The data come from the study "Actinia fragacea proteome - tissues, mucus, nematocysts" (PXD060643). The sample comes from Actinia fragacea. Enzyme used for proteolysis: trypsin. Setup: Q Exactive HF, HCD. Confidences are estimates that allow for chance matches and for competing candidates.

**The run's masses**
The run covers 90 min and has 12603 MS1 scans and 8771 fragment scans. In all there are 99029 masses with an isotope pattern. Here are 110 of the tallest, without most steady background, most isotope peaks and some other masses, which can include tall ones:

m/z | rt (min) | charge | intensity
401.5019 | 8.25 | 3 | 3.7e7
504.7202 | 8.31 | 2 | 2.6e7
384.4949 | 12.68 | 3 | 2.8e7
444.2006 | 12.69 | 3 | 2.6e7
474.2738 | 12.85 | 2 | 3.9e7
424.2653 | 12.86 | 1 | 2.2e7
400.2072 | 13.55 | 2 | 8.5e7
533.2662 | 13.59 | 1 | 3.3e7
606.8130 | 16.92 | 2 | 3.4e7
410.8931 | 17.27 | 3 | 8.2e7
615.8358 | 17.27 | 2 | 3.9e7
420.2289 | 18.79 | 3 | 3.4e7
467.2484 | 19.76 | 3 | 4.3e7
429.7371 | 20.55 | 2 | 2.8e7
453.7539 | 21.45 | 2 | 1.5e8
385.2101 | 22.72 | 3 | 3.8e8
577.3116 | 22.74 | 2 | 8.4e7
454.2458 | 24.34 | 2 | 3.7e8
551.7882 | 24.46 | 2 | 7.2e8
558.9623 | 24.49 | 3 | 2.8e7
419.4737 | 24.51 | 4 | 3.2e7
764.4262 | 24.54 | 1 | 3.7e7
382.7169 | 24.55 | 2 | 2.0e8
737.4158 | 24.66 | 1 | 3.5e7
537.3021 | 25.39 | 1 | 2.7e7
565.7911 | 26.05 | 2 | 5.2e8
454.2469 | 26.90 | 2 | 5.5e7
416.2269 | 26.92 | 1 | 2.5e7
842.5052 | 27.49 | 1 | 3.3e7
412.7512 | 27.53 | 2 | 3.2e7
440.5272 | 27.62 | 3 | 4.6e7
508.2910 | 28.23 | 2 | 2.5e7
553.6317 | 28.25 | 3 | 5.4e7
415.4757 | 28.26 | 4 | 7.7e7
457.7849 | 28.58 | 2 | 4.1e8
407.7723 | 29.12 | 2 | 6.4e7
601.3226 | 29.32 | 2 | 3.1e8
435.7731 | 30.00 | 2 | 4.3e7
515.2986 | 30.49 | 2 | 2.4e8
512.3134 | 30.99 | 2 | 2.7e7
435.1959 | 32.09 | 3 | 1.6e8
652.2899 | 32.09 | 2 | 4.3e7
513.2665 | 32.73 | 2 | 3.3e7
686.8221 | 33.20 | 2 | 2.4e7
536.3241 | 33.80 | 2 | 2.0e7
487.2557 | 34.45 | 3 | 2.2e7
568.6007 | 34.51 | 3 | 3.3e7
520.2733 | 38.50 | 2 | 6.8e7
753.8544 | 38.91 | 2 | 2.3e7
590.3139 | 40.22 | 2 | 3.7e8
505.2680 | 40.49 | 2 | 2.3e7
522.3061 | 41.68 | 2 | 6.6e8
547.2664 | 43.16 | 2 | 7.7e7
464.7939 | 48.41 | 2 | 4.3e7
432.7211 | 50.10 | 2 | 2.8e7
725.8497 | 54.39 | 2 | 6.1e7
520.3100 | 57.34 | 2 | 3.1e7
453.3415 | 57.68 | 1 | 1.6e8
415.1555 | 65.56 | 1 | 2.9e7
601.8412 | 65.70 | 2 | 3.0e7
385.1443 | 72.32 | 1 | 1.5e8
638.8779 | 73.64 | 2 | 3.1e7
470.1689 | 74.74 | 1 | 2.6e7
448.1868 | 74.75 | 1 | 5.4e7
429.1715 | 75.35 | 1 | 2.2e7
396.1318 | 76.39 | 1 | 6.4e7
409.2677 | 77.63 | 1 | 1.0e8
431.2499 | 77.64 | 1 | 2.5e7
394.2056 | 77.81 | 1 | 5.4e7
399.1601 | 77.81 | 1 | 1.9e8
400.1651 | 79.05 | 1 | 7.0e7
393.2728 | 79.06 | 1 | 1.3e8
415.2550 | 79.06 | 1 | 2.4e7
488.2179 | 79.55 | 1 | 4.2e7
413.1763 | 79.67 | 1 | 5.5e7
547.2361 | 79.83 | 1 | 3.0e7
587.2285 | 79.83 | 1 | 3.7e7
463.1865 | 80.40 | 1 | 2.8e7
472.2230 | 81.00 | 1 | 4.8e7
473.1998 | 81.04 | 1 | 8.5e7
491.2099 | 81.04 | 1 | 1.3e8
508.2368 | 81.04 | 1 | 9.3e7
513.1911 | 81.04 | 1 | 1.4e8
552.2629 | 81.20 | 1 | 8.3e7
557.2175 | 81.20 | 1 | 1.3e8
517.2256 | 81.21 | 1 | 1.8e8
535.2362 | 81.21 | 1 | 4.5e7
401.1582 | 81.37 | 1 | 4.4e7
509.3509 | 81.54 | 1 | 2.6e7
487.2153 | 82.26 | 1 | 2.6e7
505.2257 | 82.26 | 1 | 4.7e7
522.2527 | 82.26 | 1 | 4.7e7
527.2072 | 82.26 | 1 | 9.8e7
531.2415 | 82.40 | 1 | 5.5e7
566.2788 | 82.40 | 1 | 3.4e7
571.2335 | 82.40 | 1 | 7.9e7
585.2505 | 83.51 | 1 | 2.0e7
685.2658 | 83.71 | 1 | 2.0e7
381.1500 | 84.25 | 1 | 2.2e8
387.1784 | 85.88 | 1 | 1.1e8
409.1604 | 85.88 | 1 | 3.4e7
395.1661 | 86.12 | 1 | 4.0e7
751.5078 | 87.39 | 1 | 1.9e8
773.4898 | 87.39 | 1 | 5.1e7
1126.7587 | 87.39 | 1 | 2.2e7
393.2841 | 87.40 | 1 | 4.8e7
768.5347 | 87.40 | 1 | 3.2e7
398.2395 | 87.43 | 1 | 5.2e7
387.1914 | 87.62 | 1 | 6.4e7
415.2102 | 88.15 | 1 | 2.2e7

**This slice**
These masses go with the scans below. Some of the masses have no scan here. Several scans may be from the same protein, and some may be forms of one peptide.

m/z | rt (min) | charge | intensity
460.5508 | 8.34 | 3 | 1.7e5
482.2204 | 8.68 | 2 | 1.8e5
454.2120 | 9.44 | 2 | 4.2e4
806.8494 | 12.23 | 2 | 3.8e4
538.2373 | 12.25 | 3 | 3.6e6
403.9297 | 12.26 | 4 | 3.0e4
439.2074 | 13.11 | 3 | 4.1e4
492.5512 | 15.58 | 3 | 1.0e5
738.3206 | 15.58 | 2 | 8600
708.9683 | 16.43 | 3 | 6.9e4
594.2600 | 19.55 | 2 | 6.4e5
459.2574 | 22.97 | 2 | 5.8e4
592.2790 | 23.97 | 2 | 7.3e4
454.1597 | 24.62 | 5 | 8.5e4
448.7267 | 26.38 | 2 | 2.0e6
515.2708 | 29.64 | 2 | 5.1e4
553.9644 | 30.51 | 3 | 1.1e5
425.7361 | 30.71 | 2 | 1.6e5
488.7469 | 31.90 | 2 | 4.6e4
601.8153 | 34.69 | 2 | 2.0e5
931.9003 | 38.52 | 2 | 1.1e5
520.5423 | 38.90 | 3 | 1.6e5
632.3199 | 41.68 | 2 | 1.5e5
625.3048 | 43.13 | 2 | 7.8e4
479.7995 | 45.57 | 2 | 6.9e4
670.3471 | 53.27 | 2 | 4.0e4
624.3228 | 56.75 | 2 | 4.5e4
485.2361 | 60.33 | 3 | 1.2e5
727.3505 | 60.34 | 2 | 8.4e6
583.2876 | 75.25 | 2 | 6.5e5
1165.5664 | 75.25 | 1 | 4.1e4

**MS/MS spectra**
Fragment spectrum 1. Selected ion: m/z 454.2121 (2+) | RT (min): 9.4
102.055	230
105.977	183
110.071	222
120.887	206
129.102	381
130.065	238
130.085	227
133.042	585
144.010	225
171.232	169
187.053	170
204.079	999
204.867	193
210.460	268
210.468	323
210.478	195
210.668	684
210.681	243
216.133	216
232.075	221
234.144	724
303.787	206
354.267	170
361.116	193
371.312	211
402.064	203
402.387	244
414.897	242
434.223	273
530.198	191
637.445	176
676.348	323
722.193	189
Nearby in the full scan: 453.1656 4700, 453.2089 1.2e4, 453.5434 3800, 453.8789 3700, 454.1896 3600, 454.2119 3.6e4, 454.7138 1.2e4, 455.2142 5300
Peptide: C(+57.02)AELAESK [90%]
Protein: Uncharacterized protein LOC116306860 (LOC116306860, A0A6P8J081, Actinia tenebrosa)
Marked peaks:
102.055	230	immonium E
105.977	183	none
110.071	222	none
120.887	206	none
129.102	381	y1-H2O
130.065	238	none
130.085	227	y1-NH3
133.042	585	a1
144.010	225	none
171.232	169	none
187.053	170	none
204.079	999	a2
204.867	193	none
210.460	268	none
210.468	323	none
210.478	195	none
210.668	684	none
210.681	243	none
216.133	216	y2-H2O
232.075	221	b2
234.144	724	y2
303.787	206	none
354.267	170	none
361.116	193	b3
371.312	211	none
402.064	203	none
402.387	244	none
414.897	242	none
434.223	273	y4
530.198	191	none
637.445	176	none
676.348	323	y6
722.193	189	none

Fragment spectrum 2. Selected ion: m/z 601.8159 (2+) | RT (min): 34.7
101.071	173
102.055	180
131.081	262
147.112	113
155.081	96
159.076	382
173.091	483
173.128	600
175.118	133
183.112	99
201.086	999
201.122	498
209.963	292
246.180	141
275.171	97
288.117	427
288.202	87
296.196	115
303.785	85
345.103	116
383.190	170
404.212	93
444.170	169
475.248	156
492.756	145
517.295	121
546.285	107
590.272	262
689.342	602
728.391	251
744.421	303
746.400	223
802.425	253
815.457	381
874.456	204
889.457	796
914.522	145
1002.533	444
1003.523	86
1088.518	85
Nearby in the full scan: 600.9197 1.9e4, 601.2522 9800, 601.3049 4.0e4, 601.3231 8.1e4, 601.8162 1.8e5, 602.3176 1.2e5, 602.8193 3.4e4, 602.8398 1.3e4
Peptide: AEISIVDNDVK [99%]
Protein: Uncharacterized protein LOC116303960 (LOC116303960, A0A6P8IT64, Actinia tenebrosa)
Marked peaks:
101.071	173	none
102.055	180	immonium E
131.081	262	none
147.112	113	y1
155.081	96	none
159.076	382	none
173.091	483	a2
173.128	600	int. IS-CO
175.118	133	none
183.112	99	int. IS-H2O
201.086	999	b2
201.122	498	int. IS
209.963	292	none
246.180	141	y2
275.171	97	none
288.117	427	none
288.202	87	none
296.196	115	none
303.785	85	none
345.103	116	int. DND
383.190	170	b4-H2O
404.212	93	none
444.170	169	int. VDND
475.248	156	y4
492.756	145	none
517.295	121	none
546.285	107	none
590.272	262	y5
689.342	602	y6
728.391	251	none
744.421	303	none
746.400	223	none
802.425	253	y7
815.457	381	none
874.456	204	none
889.457	796	y8
914.522	145	none
1002.533	444	y9
1003.523	86	none
1088.518	85	none

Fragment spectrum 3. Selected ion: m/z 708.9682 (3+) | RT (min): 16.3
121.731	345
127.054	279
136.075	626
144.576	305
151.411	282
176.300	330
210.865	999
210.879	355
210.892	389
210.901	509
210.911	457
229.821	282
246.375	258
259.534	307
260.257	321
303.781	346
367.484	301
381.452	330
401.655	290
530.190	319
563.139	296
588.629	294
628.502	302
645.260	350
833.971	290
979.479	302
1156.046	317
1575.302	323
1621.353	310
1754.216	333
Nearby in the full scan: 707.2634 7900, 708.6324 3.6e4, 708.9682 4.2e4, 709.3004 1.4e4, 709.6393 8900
Peptide: unknown

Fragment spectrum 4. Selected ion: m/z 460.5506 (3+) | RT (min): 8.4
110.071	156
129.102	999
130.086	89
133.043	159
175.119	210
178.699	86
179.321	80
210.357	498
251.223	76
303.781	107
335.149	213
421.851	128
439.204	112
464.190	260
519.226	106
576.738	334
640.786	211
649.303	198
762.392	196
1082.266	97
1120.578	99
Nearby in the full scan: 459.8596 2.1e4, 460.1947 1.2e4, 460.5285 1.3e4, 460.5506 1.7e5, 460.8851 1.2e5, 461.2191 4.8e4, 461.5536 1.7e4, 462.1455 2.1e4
Peptide: VKDDC(+57.02)LK(+57.02)EC(+57.02)R [75%]; else another sequence or form [25%]
Protein: KappaPI-actitoxin-Avd3e-like (LOC116295041, A0A6P8HTQ4, Actinia tenebrosa), if the peptide is right
Marked peaks:
110.071	156	none
129.102	999	none
130.086	89	none
133.043	159	immonium C(cam)
175.119	210	y1
178.699	86	none
179.321	80	none
210.357	498	none
251.223	76	none
303.781	107	none
335.149	213	y2
421.851	128	none
439.204	112	none
464.190	260	y3
519.226	106	y7^2+
576.738	334	y8^2+
640.786	211	y9^2+
649.303	198	y4
762.392	196	y5
1082.266	97	none
1120.578	99	none

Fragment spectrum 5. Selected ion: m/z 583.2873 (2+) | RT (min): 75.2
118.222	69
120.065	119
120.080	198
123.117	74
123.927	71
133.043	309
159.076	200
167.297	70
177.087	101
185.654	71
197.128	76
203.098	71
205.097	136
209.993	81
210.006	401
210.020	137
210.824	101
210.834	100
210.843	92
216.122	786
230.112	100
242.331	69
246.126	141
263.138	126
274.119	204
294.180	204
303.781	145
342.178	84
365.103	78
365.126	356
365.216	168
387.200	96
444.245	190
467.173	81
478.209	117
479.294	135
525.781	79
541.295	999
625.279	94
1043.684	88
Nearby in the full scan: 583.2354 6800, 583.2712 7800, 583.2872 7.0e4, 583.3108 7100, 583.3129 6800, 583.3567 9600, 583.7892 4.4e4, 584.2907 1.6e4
Peptide: GFC(+57.02)LFPPVAGT [99%]
Protein: KappaPI-actitoxin-Avd3e-like (LOC116295041, A0A6P8HTQ4, Actinia tenebrosa)
Marked peaks:
118.222	69	none
120.065	119	y1
120.080	198	immonium F
123.117	74	none
123.927	71	none
133.043	309	immonium C(cam)
159.076	200	y2-H2O
167.297	70	none
177.087	101	y2
185.654	71	none
197.128	76	none
203.098	71	none
205.097	136	b2
209.993	81	none
210.006	401	none
210.020	137	none
210.824	101	none
210.834	100	none
210.843	92	none
216.122	786	none
230.112	100	y3-H2O
242.331	69	none
246.126	141	none
263.138	126	none
274.119	204	none
294.180	204	int. PPV
303.781	145	none
342.178	84	int. FPP
365.103	78	none
365.126	356	b3
365.216	168	int. PPVA
387.200	96	none
444.245	190	y5
467.173	81	none
478.209	117	b4
479.294	135	none
525.781	79	none
541.295	999	y6
625.279	94	b5
1043.684	88	none

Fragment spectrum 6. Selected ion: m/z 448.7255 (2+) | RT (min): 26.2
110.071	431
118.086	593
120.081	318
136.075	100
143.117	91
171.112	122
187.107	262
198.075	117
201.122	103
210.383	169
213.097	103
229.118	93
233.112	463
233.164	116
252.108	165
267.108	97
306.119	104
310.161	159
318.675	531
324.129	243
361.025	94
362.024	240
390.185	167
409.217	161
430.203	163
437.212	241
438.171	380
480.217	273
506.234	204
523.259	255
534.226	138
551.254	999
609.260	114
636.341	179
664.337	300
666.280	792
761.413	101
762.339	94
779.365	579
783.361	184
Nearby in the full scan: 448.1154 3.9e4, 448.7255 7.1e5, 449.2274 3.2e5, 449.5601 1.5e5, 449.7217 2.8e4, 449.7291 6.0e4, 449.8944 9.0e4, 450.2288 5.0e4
Peptide: not identified

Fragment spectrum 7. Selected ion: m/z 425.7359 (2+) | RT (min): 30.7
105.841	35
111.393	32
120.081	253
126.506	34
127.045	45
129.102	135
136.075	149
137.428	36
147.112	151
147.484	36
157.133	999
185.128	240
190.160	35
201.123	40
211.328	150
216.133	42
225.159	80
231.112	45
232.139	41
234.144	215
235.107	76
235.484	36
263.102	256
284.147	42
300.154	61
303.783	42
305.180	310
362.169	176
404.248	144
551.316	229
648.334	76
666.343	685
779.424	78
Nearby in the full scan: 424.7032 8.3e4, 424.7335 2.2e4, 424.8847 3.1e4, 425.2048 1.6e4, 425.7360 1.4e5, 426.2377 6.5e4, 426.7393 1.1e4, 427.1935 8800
Peptide: ALDFVASK [99%]
Protein: Alpha-actinin-1-like (LOC116297027, A0A6P8HXB0, Actinia tenebrosa)
Marked peaks:
105.841	35	none
111.393	32	none
120.081	253	immonium F
126.506	34	none
127.045	45	none
129.102	135	y1-H2O
136.075	149	none
137.428	36	none
147.112	151	y1
147.484	36	none
157.133	999	a2
185.128	240	b2
190.160	35	none
201.123	40	none
211.328	150	none
216.133	42	y2-H2O
225.159	80	none
231.112	45	none
232.139	41	none
234.144	215	y2
235.107	76	int. DF-CO
235.484	36	none
263.102	256	int. DF
284.147	42	none
300.154	61	b3
303.783	42	none
305.180	310	y3
362.169	176	int. DFV
404.248	144	y4
551.316	229	y5
648.334	76	y6-H2O
666.343	685	y6
779.424	78	y7

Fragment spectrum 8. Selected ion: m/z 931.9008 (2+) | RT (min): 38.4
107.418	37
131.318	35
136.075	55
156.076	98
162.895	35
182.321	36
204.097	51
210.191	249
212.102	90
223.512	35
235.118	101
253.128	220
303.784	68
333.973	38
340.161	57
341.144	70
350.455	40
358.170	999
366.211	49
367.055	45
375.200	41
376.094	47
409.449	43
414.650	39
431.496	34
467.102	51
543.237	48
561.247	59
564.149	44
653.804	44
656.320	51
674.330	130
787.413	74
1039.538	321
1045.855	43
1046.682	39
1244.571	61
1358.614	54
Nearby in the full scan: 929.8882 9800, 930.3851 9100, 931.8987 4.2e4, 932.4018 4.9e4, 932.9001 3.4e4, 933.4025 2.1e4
Peptide: no confident match

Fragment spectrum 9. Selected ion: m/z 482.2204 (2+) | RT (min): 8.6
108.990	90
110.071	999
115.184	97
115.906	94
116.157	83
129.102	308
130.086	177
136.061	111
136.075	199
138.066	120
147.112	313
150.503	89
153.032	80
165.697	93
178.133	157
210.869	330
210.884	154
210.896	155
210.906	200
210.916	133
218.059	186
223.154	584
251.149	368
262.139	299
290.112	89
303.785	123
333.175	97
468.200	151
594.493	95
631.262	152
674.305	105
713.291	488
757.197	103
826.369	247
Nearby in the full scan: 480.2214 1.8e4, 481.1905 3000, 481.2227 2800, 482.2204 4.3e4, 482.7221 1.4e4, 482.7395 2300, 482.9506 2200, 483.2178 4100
Peptide: HLGC(+57.02)YADK [99%]
Protein: Uncharacterized protein LOC116306860 (LOC116306860, A0A6P8J081, Actinia tenebrosa)
Marked peaks:
108.990	90	none
110.071	999	immonium H
115.184	97	none
115.906	94	none
116.157	83	none
129.102	308	y1-H2O
130.086	177	y1-NH3
136.061	111	none
136.075	199	immonium Y
138.066	120	none
147.112	313	y1
150.503	89	none
153.032	80	none
165.697	93	none
178.133	157	none
210.869	330	none
210.884	154	none
210.896	155	none
210.906	200	none
210.916	133	none
218.059	186	int. GC(+57.02)
223.154	584	a2
251.149	368	b2
262.139	299	y2
290.112	89	none
303.785	123	none
333.175	97	y3
468.200	151	b4
594.493	95	none
631.262	152	b5
674.305	105	none
713.291	488	y6
757.197	103	none
826.369	247	y7

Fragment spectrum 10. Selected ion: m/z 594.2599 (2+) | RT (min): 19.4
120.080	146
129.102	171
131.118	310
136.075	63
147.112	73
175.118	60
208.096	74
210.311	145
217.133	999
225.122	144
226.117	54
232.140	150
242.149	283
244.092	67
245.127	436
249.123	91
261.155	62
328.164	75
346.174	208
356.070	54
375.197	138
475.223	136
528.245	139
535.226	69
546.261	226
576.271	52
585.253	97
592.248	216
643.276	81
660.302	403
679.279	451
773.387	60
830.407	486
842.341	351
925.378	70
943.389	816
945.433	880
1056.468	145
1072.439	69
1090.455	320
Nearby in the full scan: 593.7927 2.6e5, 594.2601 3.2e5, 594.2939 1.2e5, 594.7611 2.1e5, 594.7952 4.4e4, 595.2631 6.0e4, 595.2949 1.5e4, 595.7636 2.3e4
Peptide: PFTYSGC(+57.02)GGNK [99%]
Protein: KappaPI-actitoxin-Avd3e-like (LOC116295041, A0A6P8HTQ4, Actinia tenebrosa)
Marked peaks:
120.080	146	immonium F
129.102	171	y1-H2O
131.118	310	none
136.075	63	immonium Y
147.112	73	y1
175.118	60	none
208.096	74	none
210.311	145	none
217.133	999	a2
225.122	144	none
226.117	54	none
232.140	150	none
242.149	283	none
244.092	67	none
245.127	436	b2
249.123	91	int. FT
261.155	62	y2
328.164	75	b3-H2O
346.174	208	b3
356.070	54	none
375.197	138	y4
475.223	136	none
528.245	139	none
535.226	69	y5
546.261	226	none
576.271	52	none
585.253	97	parent-H2O^2+
592.248	216	y6
643.276	81	none
660.302	403	none
679.279	451	y7
773.387	60	none
830.407	486	none
842.341	351	y8
925.378	70	y9-H2O
943.389	816	y9
945.433	880	none
1056.468	145	none
1072.439	69	y10-H2O
1090.455	320	y10

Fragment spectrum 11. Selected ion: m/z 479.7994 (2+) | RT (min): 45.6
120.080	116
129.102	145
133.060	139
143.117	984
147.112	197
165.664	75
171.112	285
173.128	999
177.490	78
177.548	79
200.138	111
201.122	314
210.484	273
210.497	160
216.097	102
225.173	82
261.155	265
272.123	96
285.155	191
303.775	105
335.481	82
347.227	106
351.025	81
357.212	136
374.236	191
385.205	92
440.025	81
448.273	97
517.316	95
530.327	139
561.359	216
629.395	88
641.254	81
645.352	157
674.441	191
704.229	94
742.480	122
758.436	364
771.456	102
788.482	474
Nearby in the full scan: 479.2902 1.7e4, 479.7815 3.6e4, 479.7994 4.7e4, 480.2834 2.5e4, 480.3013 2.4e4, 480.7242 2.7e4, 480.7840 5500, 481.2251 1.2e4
Peptide: AVNLLTSLK [99%]
Protein: Uncharacterized protein LOC116298287 (LOC116298287, A0A6P8I3U7, Actinia tenebrosa)
Marked peaks:
120.080	116	none
129.102	145	y1-H2O
133.060	139	none
143.117	984	a2
147.112	197	y1
165.664	75	none
171.112	285	b2
173.128	999	none
177.490	78	none
177.548	79	none
200.138	111	none
201.122	314	none
210.484	273	none
210.497	160	none
216.097	102	none
225.173	82	none
261.155	265	none
272.123	96	none
285.155	191	b3
303.775	105	none
335.481	82	none
347.227	106	y3
351.025	81	none
357.212	136	none
374.236	191	none
385.205	92	none
440.025	81	none
448.273	97	y4
517.316	95	none
530.327	139	none
561.359	216	y5
629.395	88	none
641.254	81	none
645.352	157	none
674.441	191	y6
704.229	94	none
742.480	122	none
758.436	364	none
771.456	102	y7-NH3
788.482	474	y7

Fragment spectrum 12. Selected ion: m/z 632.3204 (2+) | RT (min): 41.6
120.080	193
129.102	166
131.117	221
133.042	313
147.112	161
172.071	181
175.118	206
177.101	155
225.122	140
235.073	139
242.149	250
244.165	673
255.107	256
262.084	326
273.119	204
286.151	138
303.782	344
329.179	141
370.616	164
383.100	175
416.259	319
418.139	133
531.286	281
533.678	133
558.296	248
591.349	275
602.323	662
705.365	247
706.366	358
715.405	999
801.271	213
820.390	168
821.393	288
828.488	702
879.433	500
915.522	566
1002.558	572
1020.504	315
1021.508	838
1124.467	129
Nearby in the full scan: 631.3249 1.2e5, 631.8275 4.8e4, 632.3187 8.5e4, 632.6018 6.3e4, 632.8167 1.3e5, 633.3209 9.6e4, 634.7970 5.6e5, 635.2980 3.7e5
Peptide: GGM(+15.99)SSIIAN(+0.98)LQR [98%]
Protein: monoamine oxidase (LOC116294613, A0A6P8HP11, Actinia tenebrosa)
Marked peaks:
120.080	193	none
129.102	166	none
131.117	221	none
133.042	313	none
147.112	161	none
172.071	181	none
175.118	206	y1
177.101	155	none
225.122	140	none
235.073	139	none
242.149	250	none
244.165	673	none
255.107	256	none
262.084	326	b3
273.119	204	none
286.151	138	y2-NH3
303.782	344	none
329.179	141	none
370.616	164	none
383.100	175	none
416.259	319	y3
418.139	133	b5-H2O
531.286	281	y4
533.678	133	none
558.296	248	none
591.349	275	none
602.323	662	y5
705.365	247	none
706.366	358	none
715.405	999	y6
801.271	213	none
820.390	168	none
821.393	288	none
828.488	702	y7
879.433	500	none
915.522	566	y8
1002.558	572	y9
1020.504	315	none
1021.508	838	none
1124.467	129	none

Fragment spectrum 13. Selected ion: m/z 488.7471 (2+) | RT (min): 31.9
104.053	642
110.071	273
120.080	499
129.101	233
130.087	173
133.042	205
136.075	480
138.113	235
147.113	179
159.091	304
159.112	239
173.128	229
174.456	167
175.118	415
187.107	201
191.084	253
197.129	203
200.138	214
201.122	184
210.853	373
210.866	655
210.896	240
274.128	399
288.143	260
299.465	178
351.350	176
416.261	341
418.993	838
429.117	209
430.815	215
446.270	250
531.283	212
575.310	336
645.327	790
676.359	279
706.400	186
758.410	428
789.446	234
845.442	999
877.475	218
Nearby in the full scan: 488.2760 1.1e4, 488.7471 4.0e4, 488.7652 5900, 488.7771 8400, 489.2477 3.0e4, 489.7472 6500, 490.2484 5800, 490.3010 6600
Peptide: none found

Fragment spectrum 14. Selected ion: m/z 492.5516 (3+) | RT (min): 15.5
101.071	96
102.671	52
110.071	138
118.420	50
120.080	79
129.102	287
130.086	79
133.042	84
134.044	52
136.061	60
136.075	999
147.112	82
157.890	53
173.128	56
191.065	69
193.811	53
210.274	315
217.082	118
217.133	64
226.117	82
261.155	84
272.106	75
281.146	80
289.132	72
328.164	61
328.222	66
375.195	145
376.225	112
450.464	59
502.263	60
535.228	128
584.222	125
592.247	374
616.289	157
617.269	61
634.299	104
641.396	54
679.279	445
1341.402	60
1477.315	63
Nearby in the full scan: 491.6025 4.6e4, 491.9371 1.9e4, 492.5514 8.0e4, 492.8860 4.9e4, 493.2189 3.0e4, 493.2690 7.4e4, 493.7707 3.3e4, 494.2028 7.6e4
Compared with scan 10, this peptide measures about 288.13 Da heavier. Recurring here: scan 10's y1, y2, y4, y5, y6 and y7. Shifted by that mass: scan 10's b3 to 634.299 (b5 here).
Peptide: C(+57.02)KPFTYSGC(+57.02)GGNK [99%]
Protein: KappaPI-actitoxin-Avd3e-like (LOC116295041, A0A6P8HTQ4, Actinia tenebrosa)
Marked peaks:
101.071	96	none
102.671	52	none
110.071	138	none
118.420	50	none
120.080	79	immonium F
129.102	287	y1-H2O
130.086	79	y1-NH3
133.042	84	a1
134.044	52	none
136.061	60	none
136.075	999	immonium Y
147.112	82	y1
157.890	53	none
173.128	56	none
191.065	69	none
193.811	53	none
210.274	315	none
217.082	118	none
217.133	64	none
226.117	82	none
261.155	84	y2
272.106	75	b2-NH3
281.146	80	none
289.132	72	b2
328.164	61	none
328.222	66	none
375.195	145	y4
376.225	112	none
450.464	59	none
502.263	60	none
535.228	128	y5
584.222	125	none
592.247	374	y6
616.289	157	b5-H2O
617.269	61	b5-NH3
634.299	104	b5
641.396	54	none
679.279	445	y7
1341.402	60	none
1477.315	63	none

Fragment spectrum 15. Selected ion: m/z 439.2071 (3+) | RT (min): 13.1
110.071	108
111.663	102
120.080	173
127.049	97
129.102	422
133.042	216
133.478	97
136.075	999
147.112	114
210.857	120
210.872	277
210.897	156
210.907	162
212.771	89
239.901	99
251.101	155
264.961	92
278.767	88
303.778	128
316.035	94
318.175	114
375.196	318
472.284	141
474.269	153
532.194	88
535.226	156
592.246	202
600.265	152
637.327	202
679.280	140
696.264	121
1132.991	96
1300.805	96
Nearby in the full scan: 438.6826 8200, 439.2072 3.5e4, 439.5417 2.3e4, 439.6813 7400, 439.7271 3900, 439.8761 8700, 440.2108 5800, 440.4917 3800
Against scan 10, this peptide measures about 128.09 Da heavier. Shared peaks include scan 10's y1, y4, y5, y6 and y7. Shifted by that mass: that scan's b3 to 474.269 (b4 here).
Peptide: KPFTYSGC(+57.02)GGNK [99%]
Protein: KappaPI-actitoxin-Avd3e-like (LOC116295041, A0A6P8HTQ4, Actinia tenebrosa)
Marked peaks:
110.071	108	none
111.663	102	none
120.080	173	immonium F
127.049	97	none
129.102	422	y1-H2O
133.042	216	immonium C(cam)
133.478	97	none
136.075	999	immonium Y
147.112	114	y1
210.857	120	none
210.872	277	none
210.897	156	none
210.907	162	none
212.771	89	none
239.901	99	none
251.101	155	int. YS
264.961	92	none
278.767	88	none
303.778	128	none
316.035	94	none
318.175	114	y3
375.196	318	y4
472.284	141	none
474.269	153	b4
532.194	88	none
535.226	156	y5
592.246	202	y6
600.265	152	none
637.327	202	b5
679.280	140	y7
696.264	121	none
1132.991	96	none
1300.805	96	none

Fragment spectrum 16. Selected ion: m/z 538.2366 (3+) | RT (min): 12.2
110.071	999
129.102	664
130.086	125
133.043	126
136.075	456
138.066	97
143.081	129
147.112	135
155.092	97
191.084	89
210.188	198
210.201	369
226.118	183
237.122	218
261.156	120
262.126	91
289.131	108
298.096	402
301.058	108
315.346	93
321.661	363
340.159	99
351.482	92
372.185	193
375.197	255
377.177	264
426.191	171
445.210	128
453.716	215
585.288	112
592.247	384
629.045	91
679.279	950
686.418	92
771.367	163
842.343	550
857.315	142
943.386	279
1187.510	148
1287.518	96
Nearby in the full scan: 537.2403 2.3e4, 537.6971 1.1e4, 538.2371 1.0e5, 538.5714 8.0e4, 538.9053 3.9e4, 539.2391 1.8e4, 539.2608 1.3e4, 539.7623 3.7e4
Relative to scan 14, the neutral mass is about 137.05 Da heavier. Recurring here: scan 14's y1, y2, y4, y6 and y7. Shifted by that mass: that scan's b2 to 426.191 (b3 here), b5 to 771.367 (b6 here).
Peptide: HC(+57.02)KPFTYSGC(+57.02)GGNK [99%]
Protein: KappaPI-actitoxin-Avd3e-like (LOC116295041, A0A6P8HTQ4, Actinia tenebrosa)
Marked peaks:
110.071	999	immonium H
129.102	664	y1-H2O
130.086	125	y1-NH3
133.043	126	immonium C(cam)
136.075	456	immonium Y
138.066	97	none
143.081	129	none
147.112	135	y1
155.092	97	none
191.084	89	none
210.188	198	none
210.201	369	none
226.118	183	none
237.122	218	none
261.156	120	y2
262.126	91	b4^2+
289.131	108	int. C(+57.02)K
298.096	402	b2
301.058	108	none
315.346	93	none
321.661	363	none
340.159	99	none
351.482	92	none
372.185	193	none
375.197	255	y4
377.177	264	b6-H2O^2+
426.191	171	b3
445.210	128	none
453.716	215	none
585.288	112	none
592.247	384	y6
629.045	91	none
679.279	950	y7
686.418	92	none
771.367	163	b6
842.343	550	y8
857.315	142	none
943.386	279	y9
1187.510	148	y11
1287.518	96	none

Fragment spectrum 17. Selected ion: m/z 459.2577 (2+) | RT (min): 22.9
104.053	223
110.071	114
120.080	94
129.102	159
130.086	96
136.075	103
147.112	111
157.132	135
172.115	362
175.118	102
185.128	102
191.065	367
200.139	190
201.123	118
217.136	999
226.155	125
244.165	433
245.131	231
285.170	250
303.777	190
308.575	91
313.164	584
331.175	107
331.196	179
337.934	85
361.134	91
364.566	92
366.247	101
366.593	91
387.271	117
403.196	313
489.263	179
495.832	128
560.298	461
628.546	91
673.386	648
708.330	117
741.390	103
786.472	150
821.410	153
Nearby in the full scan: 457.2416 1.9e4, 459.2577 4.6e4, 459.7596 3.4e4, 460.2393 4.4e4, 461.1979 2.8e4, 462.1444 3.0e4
Peptide: MIIASASPK [99%]
Protein: Angiotensin-converting enzyme (LOC116302489, A0A6P8IMP8, Actinia tenebrosa)
Marked peaks:
104.053	223	immonium M
110.071	114	none
120.080	94	none
129.102	159	y1-H2O
130.086	96	y1-NH3
136.075	103	none
147.112	111	y1
157.132	135	int. IA-CO
172.115	362	none
175.118	102	none
185.128	102	int. IA
191.065	367	none
200.139	190	none
201.123	118	none
217.136	999	a2
226.155	125	y2-H2O
244.165	433	y2
245.131	231	b2
285.170	250	none
303.777	190	none
308.575	91	none
313.164	584	none
331.175	107	none
331.196	179	y3
337.934	85	none
361.134	91	none
364.566	92	none
366.247	101	none
366.593	91	none
387.271	117	none
403.196	313	none
489.263	179	y5
495.832	128	none
560.298	461	y6
628.546	91	none
673.386	648	y7
708.330	117	none
741.390	103	none
786.472	150	y8
821.410	153	none

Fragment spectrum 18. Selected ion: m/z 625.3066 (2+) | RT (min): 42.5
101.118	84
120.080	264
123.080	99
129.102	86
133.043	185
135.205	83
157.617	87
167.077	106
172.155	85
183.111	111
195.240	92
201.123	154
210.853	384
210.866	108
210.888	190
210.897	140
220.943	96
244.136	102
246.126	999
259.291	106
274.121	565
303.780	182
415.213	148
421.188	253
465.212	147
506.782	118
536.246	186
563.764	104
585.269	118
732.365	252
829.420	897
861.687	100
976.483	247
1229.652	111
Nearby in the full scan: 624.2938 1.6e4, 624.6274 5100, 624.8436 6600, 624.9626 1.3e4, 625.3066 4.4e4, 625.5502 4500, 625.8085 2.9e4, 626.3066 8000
Peptide: C(+57.02)LFPPVAGTC(+57.02)K [99%]
Protein: KappaPI-actitoxin-Avd3e-like (LOC116295041, A0A6P8HTQ4, Actinia tenebrosa)
Marked peaks:
101.118	84	none
120.080	264	immonium F
123.080	99	none
129.102	86	y1-H2O
133.043	185	a1
135.205	83	none
157.617	87	none
167.077	106	none
172.155	85	none
183.111	111	none
195.240	92	none
201.123	154	none
210.853	384	none
210.866	108	none
210.888	190	none
210.897	140	none
220.943	96	none
244.136	102	none
246.126	999	a2
259.291	106	none
274.121	565	b2
303.780	182	none
415.213	148	y8^2+
421.188	253	b3
465.212	147	y4
506.782	118	none
536.246	186	y5
563.764	104	none
585.269	118	none
732.365	252	y7
829.420	897	y8
861.687	100	none
976.483	247	y9
1229.652	111	none

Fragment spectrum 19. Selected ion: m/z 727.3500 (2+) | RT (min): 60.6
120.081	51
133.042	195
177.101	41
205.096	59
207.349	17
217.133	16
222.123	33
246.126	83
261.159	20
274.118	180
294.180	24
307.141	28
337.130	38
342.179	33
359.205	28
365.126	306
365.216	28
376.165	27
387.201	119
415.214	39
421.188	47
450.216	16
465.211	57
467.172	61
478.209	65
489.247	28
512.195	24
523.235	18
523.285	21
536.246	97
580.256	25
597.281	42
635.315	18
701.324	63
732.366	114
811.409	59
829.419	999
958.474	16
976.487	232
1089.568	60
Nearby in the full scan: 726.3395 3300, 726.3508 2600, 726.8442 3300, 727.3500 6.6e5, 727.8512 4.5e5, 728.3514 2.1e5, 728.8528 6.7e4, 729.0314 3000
Against scan 18, the neutral mass is about 204.09 Da heavier. Shared peaks include that scan's y4, y5, y7, y8, y8^2+ and y9. Moved by the same mass: that scan's b2 to 478.209 (b4 here).
Peptide: GFC(+57.02)LFPPVAGTC(+57.02)K [99%]
Protein: KappaPI-actitoxin-Avd3e-like (LOC116295041, A0A6P8HTQ4, Actinia tenebrosa)
Marked peaks:
120.081	51	immonium F
133.042	195	immonium C(cam)
177.101	41	a2
205.096	59	b2
207.349	17	none
217.133	16	none
222.123	33	none
246.126	83	int. C(+57.02)L-CO
261.159	20	int. LF
274.118	180	int. C(+57.02)L
294.180	24	int. PPV
307.141	28	y2
337.130	38	a3
342.179	33	int. FPP
359.205	28	none
365.126	306	b3
365.216	28	int. PPVA
376.165	27	none
387.201	119	none
415.214	39	y8^2+
421.188	47	int. FC(+57.02)L
450.216	16	a4
465.211	57	y4
467.172	61	none
478.209	65	b4
489.247	28	none
512.195	24	none
523.235	18	none
523.285	21	int. PPVAGT
536.246	97	y5
580.256	25	none
597.281	42	none
635.315	18	y6
701.324	63	none
732.366	114	y7
811.409	59	y8-H2O
829.419	999	y8
958.474	16	y9-H2O
976.487	232	y9
1089.568	60	y10

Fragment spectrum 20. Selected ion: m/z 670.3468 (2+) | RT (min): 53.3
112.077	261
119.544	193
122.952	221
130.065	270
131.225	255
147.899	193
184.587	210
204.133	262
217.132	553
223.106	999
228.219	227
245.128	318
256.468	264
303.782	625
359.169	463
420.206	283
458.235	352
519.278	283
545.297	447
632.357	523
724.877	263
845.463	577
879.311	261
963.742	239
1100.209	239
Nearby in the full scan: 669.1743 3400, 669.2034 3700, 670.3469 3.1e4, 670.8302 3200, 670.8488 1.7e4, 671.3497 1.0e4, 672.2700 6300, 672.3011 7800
Peptide: SYPFNVIVTDGK [95%]
Protein: Uncharacterized protein LOC116298287 (LOC116298287, A0A6P8I3U7, Actinia tenebrosa)
Marked peaks:
112.077	261	none
119.544	193	none
122.952	221	none
130.065	270	none
131.225	255	none
147.899	193	none
184.587	210	none
204.133	262	y2
217.132	553	none
223.106	999	a2
228.219	227	none
245.128	318	none
256.468	264	none
303.782	625	none
359.169	463	int. PFN
420.206	283	y4
458.235	352	int. PFNV
519.278	283	y5
545.297	447	y10^2+
632.357	523	y6
724.877	263	none
845.463	577	y8
879.311	261	none
963.742	239	none
1100.209	239	none

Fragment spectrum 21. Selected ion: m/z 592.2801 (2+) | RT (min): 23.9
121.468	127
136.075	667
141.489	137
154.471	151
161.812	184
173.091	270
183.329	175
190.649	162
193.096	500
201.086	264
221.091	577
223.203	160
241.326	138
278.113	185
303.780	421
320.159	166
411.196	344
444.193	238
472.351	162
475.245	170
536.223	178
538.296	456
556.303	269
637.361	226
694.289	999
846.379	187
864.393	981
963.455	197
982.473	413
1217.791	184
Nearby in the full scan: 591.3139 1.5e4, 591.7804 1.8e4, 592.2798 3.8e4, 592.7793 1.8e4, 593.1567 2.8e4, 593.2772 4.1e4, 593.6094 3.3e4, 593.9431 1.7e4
Peptide: AEGC(+57.02)QVYLSR at M+1 [65%]; else another sequence or form [35%]
Protein: dCMP deaminase (LOC116304817, A0A6P8ITV8, Actinia tenebrosa), if the peptide is right
Marked peaks:
121.468	127	none
136.075	667	immonium Y
141.489	137	none
154.471	151	none
161.812	184	none
173.091	270	a2
183.329	175	none
190.649	162	none
193.096	500	none
201.086	264	b2
221.091	577	none
223.203	160	none
241.326	138	none
278.113	185	none
303.780	421	none
320.159	166	none
411.196	344	none
444.193	238	none
472.351	162	none
475.245	170	none
536.223	178	none
538.296	456	y4
556.303	269	none
637.361	226	y5
694.289	999	none
846.379	187	none
864.393	981	none
963.455	197	none
982.473	413	y8
1217.791	184	none

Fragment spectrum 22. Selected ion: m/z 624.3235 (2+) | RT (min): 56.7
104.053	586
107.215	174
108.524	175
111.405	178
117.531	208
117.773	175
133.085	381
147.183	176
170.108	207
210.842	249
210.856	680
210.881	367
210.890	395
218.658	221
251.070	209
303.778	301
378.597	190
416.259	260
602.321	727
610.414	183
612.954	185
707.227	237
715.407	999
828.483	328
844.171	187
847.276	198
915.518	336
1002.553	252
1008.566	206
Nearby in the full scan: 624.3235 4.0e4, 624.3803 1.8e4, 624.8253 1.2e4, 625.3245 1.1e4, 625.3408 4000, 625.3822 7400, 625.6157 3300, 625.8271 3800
Compared with scan 12, this peptide measures about 15.99 Da lighter. The peaks in common include that scan's y3, y5, y6, y7, y8 and y9.
Peptide: GGMSSIIAN(+0.98)LQR [95%]
Protein: monoamine oxidase (LOC116294613, A0A6P8HP11, Actinia tenebrosa)
Marked peaks:
104.053	586	immonium M
107.215	174	none
108.524	175	none
111.405	178	none
117.531	208	none
117.773	175	none
133.085	381	none
147.183	176	none
170.108	207	none
210.842	249	none
210.856	680	none
210.881	367	none
210.890	395	none
218.658	221	none
251.070	209	none
303.778	301	none
378.597	190	none
416.259	260	y3
602.321	727	y5
610.414	183	none
612.954	185	none
707.227	237	none
715.407	999	y6
828.483	328	y7
844.171	187	none
847.276	198	none
915.518	336	y8
1002.553	252	y9
1008.566	206	none

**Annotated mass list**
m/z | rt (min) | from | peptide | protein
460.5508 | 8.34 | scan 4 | VKDDC(+57.02)LK(+57.02)EC(+57.02)R (uncertain) | KappaPI-actitoxin-Avd3e-like (A0A6P8HTQ4), if the peptide is right
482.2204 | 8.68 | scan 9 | HLGC(+57.02)YADK | Uncharacterized protein LOC116306860 (A0A6P8J081)
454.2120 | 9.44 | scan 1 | C(+57.02)AELAESK | Uncharacterized protein LOC116306860 (A0A6P8J081)
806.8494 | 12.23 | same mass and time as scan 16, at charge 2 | HC(+57.02)KPFTYSGC(+57.02)GGNK | KappaPI-actitoxin-Avd3e-like (A0A6P8HTQ4)
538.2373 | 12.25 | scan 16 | HC(+57.02)KPFTYSGC(+57.02)GGNK | KappaPI-actitoxin-Avd3e-like (A0A6P8HTQ4)
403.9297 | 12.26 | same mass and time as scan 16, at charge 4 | HC(+57.02)KPFTYSGC(+57.02)GGNK | KappaPI-actitoxin-Avd3e-like (A0A6P8HTQ4)
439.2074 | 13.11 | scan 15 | KPFTYSGC(+57.02)GGNK | KappaPI-actitoxin-Avd3e-like (A0A6P8HTQ4)
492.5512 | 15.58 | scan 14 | C(+57.02)KPFTYSGC(+57.02)GGNK | KappaPI-actitoxin-Avd3e-like (A0A6P8HTQ4)
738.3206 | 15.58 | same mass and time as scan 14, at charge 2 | C(+57.02)KPFTYSGC(+57.02)GGNK | KappaPI-actitoxin-Avd3e-like (A0A6P8HTQ4)
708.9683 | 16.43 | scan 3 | not assigned | -
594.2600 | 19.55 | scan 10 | PFTYSGC(+57.02)GGNK | KappaPI-actitoxin-Avd3e-like (A0A6P8HTQ4)
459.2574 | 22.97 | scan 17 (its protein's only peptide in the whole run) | MIIASASPK | Angiotensin-converting enzyme (A0A6P8IMP8) (rests on one peptide)
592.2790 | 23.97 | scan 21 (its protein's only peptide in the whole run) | AEGC(+57.02)QVYLSR at M+1 (uncertain) | dCMP deaminase (A0A6P8ITV8), if the peptide is right (rests on one peptide)
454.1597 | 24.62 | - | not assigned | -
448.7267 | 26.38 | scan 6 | not assigned | -
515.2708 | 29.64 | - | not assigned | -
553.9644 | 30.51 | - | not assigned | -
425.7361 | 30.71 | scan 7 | ALDFVASK | Alpha-actinin-1-like (A0A6P8HXB0)
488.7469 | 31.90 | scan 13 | not assigned | -
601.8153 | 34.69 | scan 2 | AEISIVDNDVK | Uncharacterized protein LOC116303960 (A0A6P8IT64)
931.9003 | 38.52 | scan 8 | not assigned | -
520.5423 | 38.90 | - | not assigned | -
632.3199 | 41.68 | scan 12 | GGM(+15.99)SSIIAN(+0.98)LQR | monoamine oxidase (A0A6P8HP11)
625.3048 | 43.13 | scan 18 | C(+57.02)LFPPVAGTC(+57.02)K | KappaPI-actitoxin-Avd3e-like (A0A6P8HTQ4)
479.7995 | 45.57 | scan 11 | AVNLLTSLK | Uncharacterized protein LOC116298287 (A0A6P8I3U7)
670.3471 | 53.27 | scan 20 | SYPFNVIVTDGK | Uncharacterized protein LOC116298287 (A0A6P8I3U7)
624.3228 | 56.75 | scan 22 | GGMSSIIAN(+0.98)LQR | monoamine oxidase (A0A6P8HP11)
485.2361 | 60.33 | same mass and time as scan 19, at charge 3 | GFC(+57.02)LFPPVAGTC(+57.02)K | KappaPI-actitoxin-Avd3e-like (A0A6P8HTQ4)
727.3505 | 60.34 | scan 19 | GFC(+57.02)LFPPVAGTC(+57.02)K | KappaPI-actitoxin-Avd3e-like (A0A6P8HTQ4)
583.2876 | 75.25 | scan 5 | GFC(+57.02)LFPPVAGT | KappaPI-actitoxin-Avd3e-like (A0A6P8HTQ4)
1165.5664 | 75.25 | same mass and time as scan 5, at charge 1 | GFC(+57.02)LFPPVAGT | KappaPI-actitoxin-Avd3e-like (A0A6P8HTQ4)

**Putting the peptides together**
- Scans 1 and 9: 2 peptides of Uncharacterized protein LOC116306860 (LOC116306860, A0A6P8J081, Actinia tenebrosa). These scans cover residues 50-57 and 81-88 of its 232 residues.
- Scans 5, 10, 14, 15, 16, 18 and 19: 7 peptides of KappaPI-actitoxin-Avd3e-like (LOC116295041, A0A6P8HTQ4, Actinia tenebrosa). These scans cover residues 79-91 and 105-118 of its 136 residues. Scan 4 may belong here too.
- Scans 11 and 20: 2 peptides of Uncharacterized protein LOC116298287 (LOC116298287, A0A6P8I3U7, Actinia tenebrosa). These scans cover residues 88-99 and 203-211 of its 222 residues.